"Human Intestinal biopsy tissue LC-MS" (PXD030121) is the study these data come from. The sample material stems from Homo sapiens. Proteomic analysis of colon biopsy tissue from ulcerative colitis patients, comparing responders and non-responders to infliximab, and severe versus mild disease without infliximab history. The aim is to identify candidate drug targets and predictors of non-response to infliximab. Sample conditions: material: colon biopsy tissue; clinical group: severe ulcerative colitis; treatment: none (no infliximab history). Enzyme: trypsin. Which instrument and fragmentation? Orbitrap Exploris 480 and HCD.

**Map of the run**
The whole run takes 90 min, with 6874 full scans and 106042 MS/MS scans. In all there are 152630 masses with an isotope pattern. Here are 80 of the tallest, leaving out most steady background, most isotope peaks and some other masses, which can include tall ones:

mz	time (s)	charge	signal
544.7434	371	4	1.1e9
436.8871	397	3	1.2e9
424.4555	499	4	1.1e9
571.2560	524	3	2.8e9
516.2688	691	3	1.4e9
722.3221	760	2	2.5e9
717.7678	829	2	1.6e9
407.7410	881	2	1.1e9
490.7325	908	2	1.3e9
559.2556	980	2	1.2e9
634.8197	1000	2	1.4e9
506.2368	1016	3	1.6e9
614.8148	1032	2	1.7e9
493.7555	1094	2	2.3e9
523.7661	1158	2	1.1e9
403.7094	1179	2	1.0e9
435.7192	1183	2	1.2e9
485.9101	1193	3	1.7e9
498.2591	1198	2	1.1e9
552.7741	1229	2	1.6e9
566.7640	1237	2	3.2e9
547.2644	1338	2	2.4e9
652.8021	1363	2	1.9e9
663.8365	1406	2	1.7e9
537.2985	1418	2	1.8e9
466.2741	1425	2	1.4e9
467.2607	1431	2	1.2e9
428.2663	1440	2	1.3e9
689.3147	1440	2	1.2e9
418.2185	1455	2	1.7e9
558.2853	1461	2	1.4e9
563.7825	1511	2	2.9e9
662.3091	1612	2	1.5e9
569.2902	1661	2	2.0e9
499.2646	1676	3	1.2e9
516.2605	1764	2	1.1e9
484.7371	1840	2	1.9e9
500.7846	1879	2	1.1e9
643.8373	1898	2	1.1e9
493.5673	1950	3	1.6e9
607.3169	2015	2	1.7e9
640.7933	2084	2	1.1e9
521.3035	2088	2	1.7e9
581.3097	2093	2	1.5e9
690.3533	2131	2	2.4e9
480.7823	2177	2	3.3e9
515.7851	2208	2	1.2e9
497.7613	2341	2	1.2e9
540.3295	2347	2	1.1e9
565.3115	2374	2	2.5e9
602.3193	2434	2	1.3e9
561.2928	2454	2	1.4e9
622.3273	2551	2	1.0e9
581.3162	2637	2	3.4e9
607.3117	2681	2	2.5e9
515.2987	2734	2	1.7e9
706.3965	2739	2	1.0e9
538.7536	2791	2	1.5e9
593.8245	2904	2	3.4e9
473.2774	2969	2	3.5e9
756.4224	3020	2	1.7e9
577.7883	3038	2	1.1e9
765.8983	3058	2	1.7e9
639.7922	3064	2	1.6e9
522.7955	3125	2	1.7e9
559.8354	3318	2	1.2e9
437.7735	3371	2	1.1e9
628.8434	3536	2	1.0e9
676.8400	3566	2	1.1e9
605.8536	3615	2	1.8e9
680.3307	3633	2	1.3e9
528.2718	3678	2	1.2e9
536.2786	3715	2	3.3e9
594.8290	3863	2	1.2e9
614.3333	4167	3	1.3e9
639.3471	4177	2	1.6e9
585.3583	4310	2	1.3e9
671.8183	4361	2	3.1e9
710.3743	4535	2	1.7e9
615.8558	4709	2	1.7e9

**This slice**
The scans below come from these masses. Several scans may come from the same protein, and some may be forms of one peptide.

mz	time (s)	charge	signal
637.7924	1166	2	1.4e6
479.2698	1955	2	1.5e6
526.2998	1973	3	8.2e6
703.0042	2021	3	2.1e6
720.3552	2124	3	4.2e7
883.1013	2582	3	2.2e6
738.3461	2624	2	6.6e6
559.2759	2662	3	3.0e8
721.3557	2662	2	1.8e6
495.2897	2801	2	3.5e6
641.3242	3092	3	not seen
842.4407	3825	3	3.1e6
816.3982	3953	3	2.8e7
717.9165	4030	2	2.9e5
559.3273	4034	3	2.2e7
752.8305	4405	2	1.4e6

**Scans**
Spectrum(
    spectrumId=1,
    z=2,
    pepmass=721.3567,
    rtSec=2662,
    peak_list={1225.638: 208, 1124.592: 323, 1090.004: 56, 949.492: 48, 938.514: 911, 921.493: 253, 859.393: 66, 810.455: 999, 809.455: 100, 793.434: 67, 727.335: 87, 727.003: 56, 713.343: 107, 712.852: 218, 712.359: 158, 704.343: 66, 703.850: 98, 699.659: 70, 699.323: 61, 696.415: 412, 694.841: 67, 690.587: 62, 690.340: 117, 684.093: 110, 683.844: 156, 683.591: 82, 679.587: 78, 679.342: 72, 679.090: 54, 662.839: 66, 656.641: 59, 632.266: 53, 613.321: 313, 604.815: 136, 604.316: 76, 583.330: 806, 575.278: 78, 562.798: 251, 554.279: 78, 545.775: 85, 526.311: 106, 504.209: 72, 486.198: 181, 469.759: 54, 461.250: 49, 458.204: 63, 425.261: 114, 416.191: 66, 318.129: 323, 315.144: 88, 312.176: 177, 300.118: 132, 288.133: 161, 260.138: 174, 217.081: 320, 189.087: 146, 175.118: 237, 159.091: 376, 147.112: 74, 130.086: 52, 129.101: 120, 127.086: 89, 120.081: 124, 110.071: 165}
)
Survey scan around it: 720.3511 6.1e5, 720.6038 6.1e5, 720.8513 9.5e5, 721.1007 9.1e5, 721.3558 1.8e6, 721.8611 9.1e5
Potential peptides:
* SETWQNLGTLHR, probability 0.99
Fragment assignments: 810.455 = y7 | 938.514 = y8 | 583.330 = y5 | 696.415 = y6 | 159.091 = W immonium | 318.129 = b3 | 1124.592 = y9 | 217.081 = b2 | 613.321 = y10++ | 921.493 = y8-NH3 | 562.798 = y9++ | 175.118 = y1 | 712.852 = p-NH3++ | 1225.638 = y10 | 486.198 = b4-H2O | 312.176 = y2 | 260.138 = int. TW-CO | 110.071 = H immonium | 288.133 = int. TW | 712.359 = p-H2O++ | 189.087 = a2 | 604.815 = y10-NH3++ | 300.118 = b3-H2O | 425.261 = y3 | 526.311 = y4 | 315.144 = int. WQ | 604.316 = y10-H2O++ | 504.209 = b4 | 793.434 = y7-NH3 | 416.191 = int. TWQ | 859.393 = b7 | 469.759 = y8++ | 632.266 = b5 | 461.250 = y8-NH3++

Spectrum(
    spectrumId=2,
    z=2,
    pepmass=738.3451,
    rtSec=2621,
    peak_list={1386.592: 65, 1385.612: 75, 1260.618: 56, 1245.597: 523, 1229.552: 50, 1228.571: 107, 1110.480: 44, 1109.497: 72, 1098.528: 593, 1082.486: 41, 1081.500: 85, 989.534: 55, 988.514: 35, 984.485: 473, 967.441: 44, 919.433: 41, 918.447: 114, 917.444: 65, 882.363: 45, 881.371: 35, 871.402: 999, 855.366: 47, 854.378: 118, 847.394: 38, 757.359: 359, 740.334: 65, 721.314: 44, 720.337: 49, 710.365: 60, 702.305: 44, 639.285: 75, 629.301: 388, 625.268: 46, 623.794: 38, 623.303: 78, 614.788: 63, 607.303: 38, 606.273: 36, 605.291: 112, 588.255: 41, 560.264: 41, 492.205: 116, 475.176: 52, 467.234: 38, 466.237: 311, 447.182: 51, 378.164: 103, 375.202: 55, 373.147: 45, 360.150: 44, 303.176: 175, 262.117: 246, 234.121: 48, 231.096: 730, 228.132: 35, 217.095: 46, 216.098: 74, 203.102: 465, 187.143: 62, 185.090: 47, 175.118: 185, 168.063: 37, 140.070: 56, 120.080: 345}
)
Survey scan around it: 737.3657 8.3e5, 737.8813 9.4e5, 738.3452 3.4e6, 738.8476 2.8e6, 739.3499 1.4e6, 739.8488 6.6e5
Potential peptides:
* TEFNLNQYYQR, probability 0.99
Fragment assignments: 871.402 = y6 | 231.096 = b2 | 1098.528 = y8 | 1245.597 = y9 | 984.485 = y7 | 203.102 = a2 | 629.301 = y4 | 757.359 = y5 | 120.080 = F immonium | 466.237 = y3 | 262.117 = int. FN | 175.118 = y1 | 303.176 = y2 | 854.378 = y6-NH3 | 492.205 = b4 | 605.291 = b5 | 1228.571 = y9-NH3 | 378.164 = b3 | 1081.500 = y8-NH3 | 623.303 = y9++ | 740.334 = y5-NH3 | 614.788 = y9-NH3++ | 375.202 = int. FNL | 475.176 = b4-NH3 | 234.121 = int. FN-CO | 702.305 = b6-NH3 | 360.150 = b3-H2O | 847.394 = b7 | 228.132 = int. NL

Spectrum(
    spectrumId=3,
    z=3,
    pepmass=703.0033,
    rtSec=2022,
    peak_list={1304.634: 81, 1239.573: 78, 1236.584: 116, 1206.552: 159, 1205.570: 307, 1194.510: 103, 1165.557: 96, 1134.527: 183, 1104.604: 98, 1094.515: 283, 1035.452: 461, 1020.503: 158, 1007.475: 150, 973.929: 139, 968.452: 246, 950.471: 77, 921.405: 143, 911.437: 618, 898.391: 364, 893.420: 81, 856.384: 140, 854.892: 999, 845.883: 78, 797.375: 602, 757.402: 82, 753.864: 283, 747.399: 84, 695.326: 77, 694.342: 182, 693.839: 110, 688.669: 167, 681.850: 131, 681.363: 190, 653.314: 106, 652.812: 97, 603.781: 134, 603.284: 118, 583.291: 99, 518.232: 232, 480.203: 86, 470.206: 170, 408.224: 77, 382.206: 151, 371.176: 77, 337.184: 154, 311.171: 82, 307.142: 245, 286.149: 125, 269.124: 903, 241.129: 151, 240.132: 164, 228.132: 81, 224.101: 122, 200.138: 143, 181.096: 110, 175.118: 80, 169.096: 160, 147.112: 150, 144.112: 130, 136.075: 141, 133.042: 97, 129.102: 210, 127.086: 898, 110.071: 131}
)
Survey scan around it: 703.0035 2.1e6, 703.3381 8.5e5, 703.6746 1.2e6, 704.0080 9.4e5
Potential peptides:
* K[+43.0058]NLDSTTVAVHGEEIYC[+57.0215]K, probability 0.90
Fragment assignments: 854.892 = y15++ | 269.124 = b2-NH3 | 911.437 = y16++ | 797.375 = y14++ | 1035.452 = y8 | 898.391 = y7 | 1205.570 = y10 | 753.864 = y13++ | 968.452 = y17++ | 307.142 = y2 | 518.232 = y8++ | 129.102 = y1-H2O | 1134.527 = y9 | 694.342 = y12-H2O++ | 470.206 = y3 | 382.206 = b3-NH3 | 147.112 = y1 | 200.138 = int. NL-CO | 136.075 = Y immonium | 603.781 = y10++ isotope | 110.071 = H immonium | 144.112 = a1 | 286.149 = b2 | 603.284 = y10++ | 653.314 = y11++ isotope | 583.291 = y4 | 133.042 = C(cam) immonium | 652.812 = y11++ | 228.132 = int. NL | 1304.634 = y11 | 845.883 = y15-H2O++

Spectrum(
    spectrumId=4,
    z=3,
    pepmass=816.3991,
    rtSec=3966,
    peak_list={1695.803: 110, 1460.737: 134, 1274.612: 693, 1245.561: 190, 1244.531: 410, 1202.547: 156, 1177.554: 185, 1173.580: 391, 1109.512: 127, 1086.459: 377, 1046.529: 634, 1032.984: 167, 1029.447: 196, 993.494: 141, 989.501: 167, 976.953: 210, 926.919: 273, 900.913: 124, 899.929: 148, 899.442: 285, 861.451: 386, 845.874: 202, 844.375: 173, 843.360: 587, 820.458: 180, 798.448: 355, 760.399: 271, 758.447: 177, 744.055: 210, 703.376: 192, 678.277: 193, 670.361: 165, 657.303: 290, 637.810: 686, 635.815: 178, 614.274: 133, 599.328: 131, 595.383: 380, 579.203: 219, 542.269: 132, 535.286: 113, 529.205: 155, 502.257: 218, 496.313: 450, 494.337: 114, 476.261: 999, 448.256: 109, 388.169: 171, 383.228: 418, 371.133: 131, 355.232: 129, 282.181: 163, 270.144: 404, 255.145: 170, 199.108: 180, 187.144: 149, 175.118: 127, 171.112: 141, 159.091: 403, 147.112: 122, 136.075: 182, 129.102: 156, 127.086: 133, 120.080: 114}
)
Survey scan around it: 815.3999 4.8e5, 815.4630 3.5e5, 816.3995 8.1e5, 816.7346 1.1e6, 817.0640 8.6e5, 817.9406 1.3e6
Potential peptides:
* TPALIVYGDQDPMGQTSFEHLK, probability 0.99
Fragment assignments: 1274.612 = y11 | 637.810 = y11++ | 1046.529 = y9 | 496.313 = b5 | 383.228 = b4 | 270.144 = b3 | 1173.580 = b11 | 861.451 = y7 | 595.383 = b6 | 926.919 = y16++ | 760.399 = y6 | 1177.554 = y10 | 136.075 = Y immonium | 199.108 = b2 | 758.447 = b7 | 989.501 = y8 | 1032.984 = y18++ | 282.181 = int. PAL | 129.102 = y1-H2O | 171.112 = a2 | 355.232 = a4 | 147.112 = y1 | 120.080 = F immonium | 494.337 = int. PALIV

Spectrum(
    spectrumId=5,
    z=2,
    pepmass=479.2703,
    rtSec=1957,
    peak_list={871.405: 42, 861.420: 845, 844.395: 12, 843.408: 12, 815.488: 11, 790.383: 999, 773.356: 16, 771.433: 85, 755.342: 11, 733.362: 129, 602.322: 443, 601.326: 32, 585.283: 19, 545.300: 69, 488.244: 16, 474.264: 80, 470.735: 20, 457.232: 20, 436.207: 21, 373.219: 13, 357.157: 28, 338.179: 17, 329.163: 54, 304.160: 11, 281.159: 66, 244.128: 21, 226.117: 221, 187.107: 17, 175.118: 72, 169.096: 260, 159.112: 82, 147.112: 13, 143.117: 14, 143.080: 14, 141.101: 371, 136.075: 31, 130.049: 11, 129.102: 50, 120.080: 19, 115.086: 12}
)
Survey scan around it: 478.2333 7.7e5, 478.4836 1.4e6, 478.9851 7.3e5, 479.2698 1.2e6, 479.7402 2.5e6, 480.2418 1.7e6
Potential peptides:
* SVGLLDTPR, probability 0.99
Fragment assignments: 169.096 = b2-H2O | 226.117 = b3-H2O | 771.433 = y7 | 159.112 = a2 | 175.118 = y1 | 601.326 = y5 | 244.128 = b3 | 187.107 = b2 | 488.244 = y4 | 373.219 = y3

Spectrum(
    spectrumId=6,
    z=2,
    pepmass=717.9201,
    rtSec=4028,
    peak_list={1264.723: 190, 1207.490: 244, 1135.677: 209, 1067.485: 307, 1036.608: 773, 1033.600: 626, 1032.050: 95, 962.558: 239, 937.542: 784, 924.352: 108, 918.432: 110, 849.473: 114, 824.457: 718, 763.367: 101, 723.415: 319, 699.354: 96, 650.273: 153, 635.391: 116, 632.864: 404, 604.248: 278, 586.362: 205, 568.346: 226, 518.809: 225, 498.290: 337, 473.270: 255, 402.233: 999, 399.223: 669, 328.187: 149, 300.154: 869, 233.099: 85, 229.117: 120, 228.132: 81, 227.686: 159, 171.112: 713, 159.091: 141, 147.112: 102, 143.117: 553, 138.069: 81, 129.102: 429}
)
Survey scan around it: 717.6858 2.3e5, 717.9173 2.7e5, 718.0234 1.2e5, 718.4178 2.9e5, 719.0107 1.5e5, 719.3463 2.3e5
Potential peptides:
* AVEVVITHLAPGTK, probability 0.99
Fragment assignments: 402.233 = y4 | 300.154 = b3 | 937.542 = y9 | 1036.608 = y10 | 824.457 = y8 | 171.112 = b2 | 399.223 = b4 | 1033.600 = b10 | 143.117 = a2 | 129.102 = y1-H2O | 632.864 = y12++ | 498.290 = b5 | 723.415 = y7 | 473.270 = y5 | 962.558 = b9 | 568.346 = y11++ | 518.809 = y10++ | 1135.677 = y11 | 1264.723 = y12 | 328.187 = int. VEV | 229.117 = int. VE | 849.473 = b8 | 147.112 = y1

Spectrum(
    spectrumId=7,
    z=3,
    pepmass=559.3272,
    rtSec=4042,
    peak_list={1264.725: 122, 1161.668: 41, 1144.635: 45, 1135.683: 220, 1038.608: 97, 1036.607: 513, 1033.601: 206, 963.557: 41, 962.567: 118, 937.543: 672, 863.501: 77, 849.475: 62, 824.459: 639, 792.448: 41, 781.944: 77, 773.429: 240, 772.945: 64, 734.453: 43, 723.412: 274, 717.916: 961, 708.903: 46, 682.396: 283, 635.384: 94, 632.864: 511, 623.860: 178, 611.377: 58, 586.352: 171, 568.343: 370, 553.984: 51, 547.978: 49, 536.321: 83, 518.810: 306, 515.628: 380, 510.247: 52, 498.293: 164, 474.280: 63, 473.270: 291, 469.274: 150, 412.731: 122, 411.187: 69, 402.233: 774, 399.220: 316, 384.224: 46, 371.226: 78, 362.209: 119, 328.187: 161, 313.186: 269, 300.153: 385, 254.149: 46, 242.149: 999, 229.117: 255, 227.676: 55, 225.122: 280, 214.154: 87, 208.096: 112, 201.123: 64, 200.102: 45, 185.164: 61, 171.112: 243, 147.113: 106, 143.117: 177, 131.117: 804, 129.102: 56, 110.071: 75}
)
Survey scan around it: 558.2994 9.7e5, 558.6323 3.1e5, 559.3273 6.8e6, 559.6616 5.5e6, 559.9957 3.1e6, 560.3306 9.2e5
Compared with scan 6, the neutral mass is about 241.13 Da heavier. The peaks in common include that scan's y8, y9, y10, y10++, y11, y11++, y12 and y12++.
Potential peptides:
* LQAVEVVITHLAPGTK, probability 0.99
Fragment assignments: 242.149 = b2 | 717.916 = y14++ | 402.233 = y4 | 937.543 = y9 | 824.459 = y8 | 1036.607 = y10 | 632.864 = y12++ | 300.153 = int. AVE | 568.343 = y11++ | 399.220 = int. AVEV | 518.810 = y10++ | 473.270 = y5 | 682.396 = y13++ | 225.122 = b2-NH3 | 723.412 = y7 | 313.186 = b3 | 229.117 = int. VE | 171.112 = int. AV | 773.429 = y15-NH3++ | 1135.683 = y11 | 623.860 = y12-H2O++ | 143.117 = int. AV-CO | 586.352 = y6 | 328.187 = int. VEV | 469.274 = y9++ | 412.731 = y8++ | 1264.725 = y12 | 362.209 = y7++ | 147.113 = y1 | 214.154 = a2 | 781.944 = y15++ | 110.071 = H immonium | 772.945 = y15-H2O++ | 201.123 = int. VE-CO | 129.102 = y1-H2O | 384.224 = y4-H2O | 200.102 = int. QA

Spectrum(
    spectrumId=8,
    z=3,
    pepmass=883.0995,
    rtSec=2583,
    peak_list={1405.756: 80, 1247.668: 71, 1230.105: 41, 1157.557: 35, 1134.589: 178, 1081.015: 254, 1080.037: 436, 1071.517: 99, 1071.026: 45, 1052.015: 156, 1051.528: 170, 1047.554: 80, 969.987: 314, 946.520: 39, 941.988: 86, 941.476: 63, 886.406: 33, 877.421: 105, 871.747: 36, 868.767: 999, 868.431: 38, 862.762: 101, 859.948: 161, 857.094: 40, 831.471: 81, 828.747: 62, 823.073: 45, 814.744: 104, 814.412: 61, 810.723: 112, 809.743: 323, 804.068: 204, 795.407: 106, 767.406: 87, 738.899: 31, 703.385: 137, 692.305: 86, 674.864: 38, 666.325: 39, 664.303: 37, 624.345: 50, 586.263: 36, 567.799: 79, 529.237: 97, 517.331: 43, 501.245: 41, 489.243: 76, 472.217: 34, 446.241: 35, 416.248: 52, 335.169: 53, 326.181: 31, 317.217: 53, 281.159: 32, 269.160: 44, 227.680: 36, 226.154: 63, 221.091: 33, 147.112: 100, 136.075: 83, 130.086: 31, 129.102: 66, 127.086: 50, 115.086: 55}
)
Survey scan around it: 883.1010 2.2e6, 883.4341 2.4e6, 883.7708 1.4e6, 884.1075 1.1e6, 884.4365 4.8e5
Potential peptides:
* YGPK[+43.0058]GYGYGQGAGTLSTDKGESLGIK, probability 0.90
Fragment assignments: 1080.037 = y22++ | 809.743 = y24+++ | 969.987 = y20++ | 1134.589 = y11 | 1051.528 = y21++ | 859.948 = y18++ | 703.385 = y7 | 877.421 = p-NH3+++ | 147.112 = y1 | 1071.517 = y22-NH3++ | 529.237 = b5-NH3 | 767.406 = y16++ | 692.305 = b6-NH3 | 136.075 = Y immonium | 1405.756 = y14 | 1047.554 = y10 | 567.799 = y11++ | 489.243 = b4 | 1247.668 = y12 | 129.102 = y1-H2O | 941.476 = y19++ | 828.747 = y25+++ | 317.217 = y3 | 416.248 = y8++ | 624.345 = y12++ | 1071.026 = y22-H2O++ | 269.160 = int. PK[+43.0058] | 517.331 = y5 | 946.520 = y9 | 674.864 = y13++ | 586.263 = b11++ | 472.217 = b4-NH3 | 221.091 = b2 | 130.086 = y1-NH3 | 326.181 = int. GPK[+43.0058] | 738.899 = y15++

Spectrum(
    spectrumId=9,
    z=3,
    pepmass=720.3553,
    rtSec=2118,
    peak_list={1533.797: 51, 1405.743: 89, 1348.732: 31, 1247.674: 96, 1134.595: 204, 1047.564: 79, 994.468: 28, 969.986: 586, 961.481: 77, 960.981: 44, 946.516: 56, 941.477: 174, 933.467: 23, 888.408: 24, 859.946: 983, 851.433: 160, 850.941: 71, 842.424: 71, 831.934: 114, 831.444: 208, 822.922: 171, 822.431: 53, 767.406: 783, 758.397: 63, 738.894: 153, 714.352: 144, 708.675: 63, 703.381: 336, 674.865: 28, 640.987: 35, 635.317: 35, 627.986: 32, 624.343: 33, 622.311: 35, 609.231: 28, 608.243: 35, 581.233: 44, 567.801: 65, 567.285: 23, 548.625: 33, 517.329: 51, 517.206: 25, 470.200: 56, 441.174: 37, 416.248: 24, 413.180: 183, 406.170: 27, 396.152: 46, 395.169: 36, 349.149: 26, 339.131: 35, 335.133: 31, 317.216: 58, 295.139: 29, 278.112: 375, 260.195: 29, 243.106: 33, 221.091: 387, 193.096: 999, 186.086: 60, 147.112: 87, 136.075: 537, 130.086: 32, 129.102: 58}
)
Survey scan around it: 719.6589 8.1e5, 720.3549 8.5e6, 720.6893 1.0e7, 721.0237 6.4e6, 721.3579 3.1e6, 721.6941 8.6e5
Against scan 8, this peptide measures about 488.23 Da lighter. Recurring here: that scan's y12++, y13++, y14, y15++, y16++, y18++, y19++ and y20++.
Potential peptides:
* GYGYGQGAGTLSTDKGESLGIK, probability 0.99
Fragment assignments: 193.096 = a2 | 859.946 = y18++ | 767.406 = y16++ | 969.986 = y20++ | 136.075 = Y immonium | 221.091 = b2 | 278.112 = b3 | 703.381 = y14++ | 1134.595 = y11 | 413.180 = a4 | 941.477 = y19++ | 822.922 = y17-NH3++ | 851.433 = y18-NH3++ | 738.894 = y15++ | 714.352 = p-H2O+++ | 1247.674 = y12 | 1405.743 = y14 | 147.112 = y1 | 1047.564 = y10 | 961.481 = y20-NH3++ | 850.941 = y18-H2O++ | 567.801 = y11++ | 758.397 = y16-H2O++ | 186.086 = int. GQ | 129.102 = y1-H2O | 317.216 = y3 | 946.516 = y9 | 822.431 = y17-H2O++ | 1533.797 = y16 | 517.329 = y5 | 960.981 = y20-H2O++ | 441.174 = b4 | 608.243 = b6-H2O | 243.106 = int. GQG | 624.343 = y12++ | 130.086 = y1-NH3 | 627.986 = y19+++ | 1348.732 = y13 | 260.195 = y2 | 609.231 = b6-NH3 | 674.865 = y13++ | 406.170 = int. GYGQ | 349.149 = int. YGQ | 416.248 = y8++

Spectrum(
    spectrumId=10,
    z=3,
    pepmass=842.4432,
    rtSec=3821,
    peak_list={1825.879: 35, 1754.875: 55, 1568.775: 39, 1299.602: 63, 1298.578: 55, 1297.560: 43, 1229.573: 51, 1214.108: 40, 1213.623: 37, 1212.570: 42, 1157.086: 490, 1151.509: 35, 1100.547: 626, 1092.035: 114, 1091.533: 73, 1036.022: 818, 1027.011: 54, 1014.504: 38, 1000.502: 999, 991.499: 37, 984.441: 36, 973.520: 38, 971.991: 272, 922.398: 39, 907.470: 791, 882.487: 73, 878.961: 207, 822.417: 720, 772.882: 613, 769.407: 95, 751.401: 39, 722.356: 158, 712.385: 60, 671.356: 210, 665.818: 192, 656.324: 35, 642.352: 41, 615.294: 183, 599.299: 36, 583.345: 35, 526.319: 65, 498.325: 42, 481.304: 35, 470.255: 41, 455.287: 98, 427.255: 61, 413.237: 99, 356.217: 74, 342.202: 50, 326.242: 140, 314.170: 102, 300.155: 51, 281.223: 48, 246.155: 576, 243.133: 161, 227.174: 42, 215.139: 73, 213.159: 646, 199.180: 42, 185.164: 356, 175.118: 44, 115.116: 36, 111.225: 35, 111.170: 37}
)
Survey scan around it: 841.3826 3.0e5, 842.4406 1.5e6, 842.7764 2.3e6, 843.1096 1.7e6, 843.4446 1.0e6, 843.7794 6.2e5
Potential peptides:
* VLLEAGEGLVTITPTTGSDGRPDAR, probability 0.99
Fragment assignments: 1000.502 = y20++ | 1036.022 = y21++ | 907.470 = y18++ | 822.417 = y16++ | 213.159 = b2 | 1100.547 = y22++ | 772.882 = y15++ | 246.155 = y2 | 1157.086 = y23++ | 185.164 = a2 | 971.991 = y19++ | 671.356 = y6 | 878.961 = y17++ | 665.818 = y13++ | 615.294 = y12++ | 243.133 = int. LE | 722.356 = y14++ | 326.242 = b3 | 1092.035 = y22-NH3++ | 314.170 = int. LEA | 413.237 = int. TITP | 455.287 = b4 | 769.407 = b8 | 356.217 = int. LLE | 215.139 = int. TI | 882.487 = b9 | 1091.533 = y22-H2O++ | 526.319 = b5 | 427.255 = int. LLEA | 712.385 = b7 | 1027.011 = y21-H2O++ | 300.155 = int. EGL | 1229.573 = y12 | 175.118 = y1 | 498.325 = a5 | 227.174 = int. LL | 199.180 = int. LL-CO | 1212.570 = y12-NH3 | 751.401 = b8-H2O | 1213.623 = y24++ | 991.499 = y20-H2O++ | 583.345 = b6

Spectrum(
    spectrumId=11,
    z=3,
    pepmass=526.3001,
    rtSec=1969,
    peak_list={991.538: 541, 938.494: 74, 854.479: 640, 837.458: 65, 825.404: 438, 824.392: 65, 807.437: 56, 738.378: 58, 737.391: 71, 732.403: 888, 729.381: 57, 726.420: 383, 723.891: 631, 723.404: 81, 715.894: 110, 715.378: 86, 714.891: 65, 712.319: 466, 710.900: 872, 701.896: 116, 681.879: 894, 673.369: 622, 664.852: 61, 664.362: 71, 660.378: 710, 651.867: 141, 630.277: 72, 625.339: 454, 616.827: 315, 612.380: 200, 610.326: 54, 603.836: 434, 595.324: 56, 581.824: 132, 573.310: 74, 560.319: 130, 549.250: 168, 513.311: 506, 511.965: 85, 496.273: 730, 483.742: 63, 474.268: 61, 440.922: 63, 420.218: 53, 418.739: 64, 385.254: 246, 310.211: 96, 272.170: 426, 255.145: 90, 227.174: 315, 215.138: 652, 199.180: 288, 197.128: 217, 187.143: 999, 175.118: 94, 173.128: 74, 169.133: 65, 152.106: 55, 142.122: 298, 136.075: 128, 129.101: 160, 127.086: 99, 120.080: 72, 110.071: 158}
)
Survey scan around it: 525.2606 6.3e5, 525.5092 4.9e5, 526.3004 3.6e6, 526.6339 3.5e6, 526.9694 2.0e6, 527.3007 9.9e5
Potential peptides:
* ITLSK[+43.0058]HQNVQLPR, probability 0.90
Fragment assignments: 187.143 = a2 | 681.879 = y11++ | 732.403 = y12++ | 496.273 = y8++ | 215.138 = b2 | 854.479 = y7 | 723.891 = y12-NH3++ | 673.369 = y11-NH3++ | 991.538 = y8 | 513.311 = y4 | 625.339 = y10++ | 272.170 = y2 | 726.420 = y6 | 616.827 = y10-NH3++ | 385.254 = y3 | 197.128 = b2-H2O | 612.380 = y5 | 110.071 = H immonium | 581.824 = y9++ | 701.896 = b12++ | 310.211 = b3-H2O | 175.118 = y1 | 255.145 = y2-NH3 | 723.404 = b6 | 573.310 = y9-NH3++ | 837.458 = y7-NH3

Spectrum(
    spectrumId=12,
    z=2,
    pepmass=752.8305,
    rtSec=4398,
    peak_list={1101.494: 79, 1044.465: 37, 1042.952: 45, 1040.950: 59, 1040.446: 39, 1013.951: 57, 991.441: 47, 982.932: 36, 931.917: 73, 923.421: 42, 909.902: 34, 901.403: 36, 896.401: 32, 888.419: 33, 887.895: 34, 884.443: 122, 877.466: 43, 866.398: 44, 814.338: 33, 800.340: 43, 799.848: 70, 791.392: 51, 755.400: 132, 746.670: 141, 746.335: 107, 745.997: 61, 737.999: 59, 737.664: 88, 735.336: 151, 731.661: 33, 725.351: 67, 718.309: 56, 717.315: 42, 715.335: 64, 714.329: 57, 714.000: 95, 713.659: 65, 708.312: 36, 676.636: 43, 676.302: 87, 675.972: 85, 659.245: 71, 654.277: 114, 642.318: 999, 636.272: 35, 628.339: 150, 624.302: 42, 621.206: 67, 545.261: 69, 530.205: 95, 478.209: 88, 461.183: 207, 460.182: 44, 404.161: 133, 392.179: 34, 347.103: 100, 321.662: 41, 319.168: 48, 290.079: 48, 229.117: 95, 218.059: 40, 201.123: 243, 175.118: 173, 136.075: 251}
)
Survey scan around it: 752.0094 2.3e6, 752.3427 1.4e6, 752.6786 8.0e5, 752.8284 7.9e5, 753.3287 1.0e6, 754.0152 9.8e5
Potential peptides:
* C[+39.9949]FLGC[+57.0215]ELPPEGSR, probability 0.70
Fragment assignments: 642.318 = y6 | 461.183 = b4 | 175.118 = y1 | 404.161 = b3 | 755.400 = y7 | 884.443 = y8 | 347.103 = int. GC[+57.0215]E | 478.209 = int. FLGC[+57.0215] | 1101.494 = y10 | 545.261 = y5 | 319.168 = y3 | 460.182 = int. LGC[+57.0215]E | 624.302 = y6-H2O | 321.662 = y6++ | 1044.465 = y9

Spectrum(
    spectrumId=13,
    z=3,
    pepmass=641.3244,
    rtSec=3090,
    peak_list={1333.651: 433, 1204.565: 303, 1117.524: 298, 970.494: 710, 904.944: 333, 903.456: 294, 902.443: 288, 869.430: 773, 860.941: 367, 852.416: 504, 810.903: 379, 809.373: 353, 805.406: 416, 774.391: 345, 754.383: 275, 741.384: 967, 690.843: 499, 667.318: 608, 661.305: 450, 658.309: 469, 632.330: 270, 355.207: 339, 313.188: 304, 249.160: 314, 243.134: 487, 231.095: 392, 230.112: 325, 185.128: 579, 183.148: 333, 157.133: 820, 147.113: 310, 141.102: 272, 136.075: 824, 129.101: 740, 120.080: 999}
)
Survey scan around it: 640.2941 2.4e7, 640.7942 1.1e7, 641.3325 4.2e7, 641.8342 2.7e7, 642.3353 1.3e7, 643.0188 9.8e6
Potential peptides:
* LAQYIESFTQGSIEAHK, probability 0.99
Fragment assignments: 120.080 = F immonium | 741.384 = y7 | 136.075 = Y immonium | 157.133 = a2 | 869.430 = y15++ | 129.101 = y1-H2O | 970.494 = y9 | 667.318 = y12++ | 185.128 = b2 | 852.416 = y8-NH3 | 243.134 = int. IE | 658.309 = y12-H2O++ | 1333.651 = y12 | 805.406 = b7 | 355.207 = y3 | 904.944 = y16++ | 230.112 = int. TQ | 147.113 = y1 | 313.188 = b3

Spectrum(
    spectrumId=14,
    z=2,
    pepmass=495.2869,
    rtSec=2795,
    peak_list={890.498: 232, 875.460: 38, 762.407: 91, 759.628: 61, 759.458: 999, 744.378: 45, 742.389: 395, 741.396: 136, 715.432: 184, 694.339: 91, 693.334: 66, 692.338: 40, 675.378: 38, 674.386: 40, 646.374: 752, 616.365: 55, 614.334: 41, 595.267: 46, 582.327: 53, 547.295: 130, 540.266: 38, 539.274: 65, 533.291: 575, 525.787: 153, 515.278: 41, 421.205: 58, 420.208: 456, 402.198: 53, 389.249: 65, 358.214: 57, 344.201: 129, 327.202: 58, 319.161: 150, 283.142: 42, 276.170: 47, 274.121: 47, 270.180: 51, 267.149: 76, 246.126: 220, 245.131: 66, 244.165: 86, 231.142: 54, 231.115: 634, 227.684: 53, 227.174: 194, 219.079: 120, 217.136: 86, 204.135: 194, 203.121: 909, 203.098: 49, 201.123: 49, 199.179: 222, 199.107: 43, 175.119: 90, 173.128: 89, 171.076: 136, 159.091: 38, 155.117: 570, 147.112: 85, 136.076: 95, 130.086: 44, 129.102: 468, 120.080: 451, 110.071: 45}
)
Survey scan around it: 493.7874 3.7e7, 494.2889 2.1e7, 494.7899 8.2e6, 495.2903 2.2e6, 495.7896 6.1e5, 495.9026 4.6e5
Potential peptides:
* VMILITDGK, probability 0.99
Fragment assignments: 759.458 = y7 | 203.121 = a2 | 646.374 = y6 | 231.115 = b2 | 533.291 = y5 | 129.102 = y1-H2O | 420.208 = y4 | 890.498 = y8 | 199.179 = int. IL-CO | 204.135 = y2 | 227.174 = int. IL | 319.161 = y3 | 344.201 = b3 | 217.136 = int. MI-CO | 147.112 = y1 | 267.149 = y5++ | 245.131 = int. MI | 358.214 = int. MIL | 402.198 = y4-H2O | 130.086 = y1-NH3 | 515.278 = y5-H2O

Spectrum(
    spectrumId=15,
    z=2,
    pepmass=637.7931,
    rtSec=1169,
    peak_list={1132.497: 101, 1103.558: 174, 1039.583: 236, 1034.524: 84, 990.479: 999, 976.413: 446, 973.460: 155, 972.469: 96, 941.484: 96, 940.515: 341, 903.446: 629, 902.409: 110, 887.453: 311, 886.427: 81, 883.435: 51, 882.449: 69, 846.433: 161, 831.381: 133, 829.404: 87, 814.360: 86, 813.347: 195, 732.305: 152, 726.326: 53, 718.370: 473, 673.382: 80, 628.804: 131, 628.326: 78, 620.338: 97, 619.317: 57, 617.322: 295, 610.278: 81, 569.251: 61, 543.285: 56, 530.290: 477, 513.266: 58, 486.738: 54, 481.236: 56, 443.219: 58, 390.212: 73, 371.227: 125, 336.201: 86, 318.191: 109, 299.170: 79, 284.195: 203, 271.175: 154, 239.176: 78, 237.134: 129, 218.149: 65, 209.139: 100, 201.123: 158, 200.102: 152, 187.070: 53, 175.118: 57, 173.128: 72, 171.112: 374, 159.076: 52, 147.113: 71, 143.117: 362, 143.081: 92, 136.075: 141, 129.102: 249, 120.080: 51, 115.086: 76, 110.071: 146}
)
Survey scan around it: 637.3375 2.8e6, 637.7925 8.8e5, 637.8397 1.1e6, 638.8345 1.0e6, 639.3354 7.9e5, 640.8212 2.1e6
Potential peptides:
* AAGVYSNMGNYK, probability 0.90
Fragment assignments: 976.413 = y8 | 129.102 = y1-H2O | 813.347 = y7 | 271.175 = a4 | 200.102 = b3 | 136.075 = Y immonium | 1132.497 = y10 | 143.081 = b2 | 299.170 = b4 | 115.086 = a2 | 147.113 = y1 | 481.236 = y4 | 726.326 = y6

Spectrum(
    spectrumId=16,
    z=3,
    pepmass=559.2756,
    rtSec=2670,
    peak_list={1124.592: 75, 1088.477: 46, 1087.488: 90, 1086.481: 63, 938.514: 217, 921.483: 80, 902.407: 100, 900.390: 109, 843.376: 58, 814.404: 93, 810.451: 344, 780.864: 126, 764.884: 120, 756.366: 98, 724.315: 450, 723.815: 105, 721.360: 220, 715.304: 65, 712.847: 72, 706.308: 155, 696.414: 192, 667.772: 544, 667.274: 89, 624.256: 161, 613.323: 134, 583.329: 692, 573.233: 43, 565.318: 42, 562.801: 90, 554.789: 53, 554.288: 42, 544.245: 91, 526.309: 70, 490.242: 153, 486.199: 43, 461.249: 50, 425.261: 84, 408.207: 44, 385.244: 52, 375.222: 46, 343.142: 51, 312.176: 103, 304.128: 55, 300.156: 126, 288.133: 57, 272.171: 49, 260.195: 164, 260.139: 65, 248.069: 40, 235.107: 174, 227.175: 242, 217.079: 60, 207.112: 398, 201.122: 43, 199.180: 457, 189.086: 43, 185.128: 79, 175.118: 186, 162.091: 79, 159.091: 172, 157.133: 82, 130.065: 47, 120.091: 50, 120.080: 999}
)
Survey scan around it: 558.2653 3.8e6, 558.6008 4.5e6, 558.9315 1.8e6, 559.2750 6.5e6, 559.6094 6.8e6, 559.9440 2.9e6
Relative to scan 1, the neutral mass is about 234.11 Da heavier. The two peak together, so the shorter may have broken off the longer in the ion source. Recurring here: that scan's y4, y5, y6, y7, y8, y9, y9++ and y10++.
Potential peptides:
* FSSETWQNLGTLHR, probability 0.99
Fragment assignments: 120.080 = F immonium | 583.329 = y5 | 207.112 = a2 | 810.451 = y7 | 721.360 = y12++ | 938.514 = y8 | 696.414 = y6 | 175.118 = y1 | 235.107 = b2 | 159.091 = W immonium | 613.323 = y10++ | 312.176 = y2 | 756.366 = y13-NH3++ | 562.801 = y9++ | 425.261 = y3 | 921.483 = y8-NH3 | 1124.592 = y9 | 712.847 = y12-NH3++ | 526.309 = y4 | 260.139 = int. TW-CO | 217.079 = int. SE | 288.133 = int. TW | 304.128 = b3-H2O | 554.789 = y9-NH3++ isotope | 385.244 = int. LGTL | 461.249 = y8-NH3++ | 189.086 = int. SE-CO | 554.288 = y9-NH3++ | 565.318 = y5-H2O
Likely co-fragmented peptide: LLISC[+57.0215]WGHSEPSMR, charge 3, m/z 558.27; its peaks: 227.175 = b2 | 490.242 = y4 | 843.376 = y7 | 900.390 = y8 | 1086.481 = y9

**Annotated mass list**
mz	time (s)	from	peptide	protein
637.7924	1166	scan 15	AAGVYSNMGNYK	DPP3
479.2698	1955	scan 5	SVGLLDTPR	CARHSP1
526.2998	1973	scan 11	ITLSK[+43.0058]HQNVQLPR	PTBP1
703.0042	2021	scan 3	K[+43.0058]NLDSTTVAVHGEEIYC[+57.0215]K	CSRP1
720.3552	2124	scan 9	GYGYGQGAGTLSTDKGESLGIK	CSRP1
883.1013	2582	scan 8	YGPK[+43.0058]GYGYGQGAGTLSTDKGESLGIK	CSRP1
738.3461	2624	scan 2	TEFNLNQYYQR	COL12A1
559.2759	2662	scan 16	FSSETWQNLGTLHR	ABHD14B
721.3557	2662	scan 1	SETWQNLGTLHR	ABHD14B
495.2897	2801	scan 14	VMILITDGK	COL12A1
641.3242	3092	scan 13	LAQYIESFTQGSIEAHK	DPP3
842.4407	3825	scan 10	VLLEAGEGLVTITPTTGSDGRPDAR	DPP3
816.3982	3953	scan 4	TPALIVYGDQDPMGQTSFEHLK	ABHD14B
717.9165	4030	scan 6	AVEVVITHLAPGTK	CARHSP1
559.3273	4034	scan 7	LQAVEVVITHLAPGTK	CARHSP1
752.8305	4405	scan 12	C[+39.9949]FLGC[+57.0215]ELPPEGSR (uncertain)	PROCR, if the peptide is right

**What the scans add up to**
- Scans 1, 4 and 16: 3 peptides of Putative protein-lysine deacylase ABHD14B (ABHD14B, Q96IU4). These scans cover residues 43-56 and 152-173 of its 210 residues.
- Scans 2 and 14: 2 peptides of Collagen alpha-1(XII) chain (COL12A1, Q99715). These scans cover residues 190-200 and 544-552 of its 3063 residues.
- Scans 3, 8 and 9: 3 peptides of Cysteine and glycine-rich protein 1 (CSRP1, P21291). These scans cover residues 42-59 and 66-91 of its 193 residues.
- Scans 5, 6 and 7: 3 peptides of Calcium-regulated heat-stable protein 1 (CARHSP1, Q9Y2V2). These scans cover residues 17-25 and 121-136 of its 147 residues.
- Scans 10, 13 and 15: 3 peptides of Dipeptidyl peptidase 3 (DPP3, Q9NY33). These scans cover residues 96-107, 278-294 and 578-602 of its 737 residues.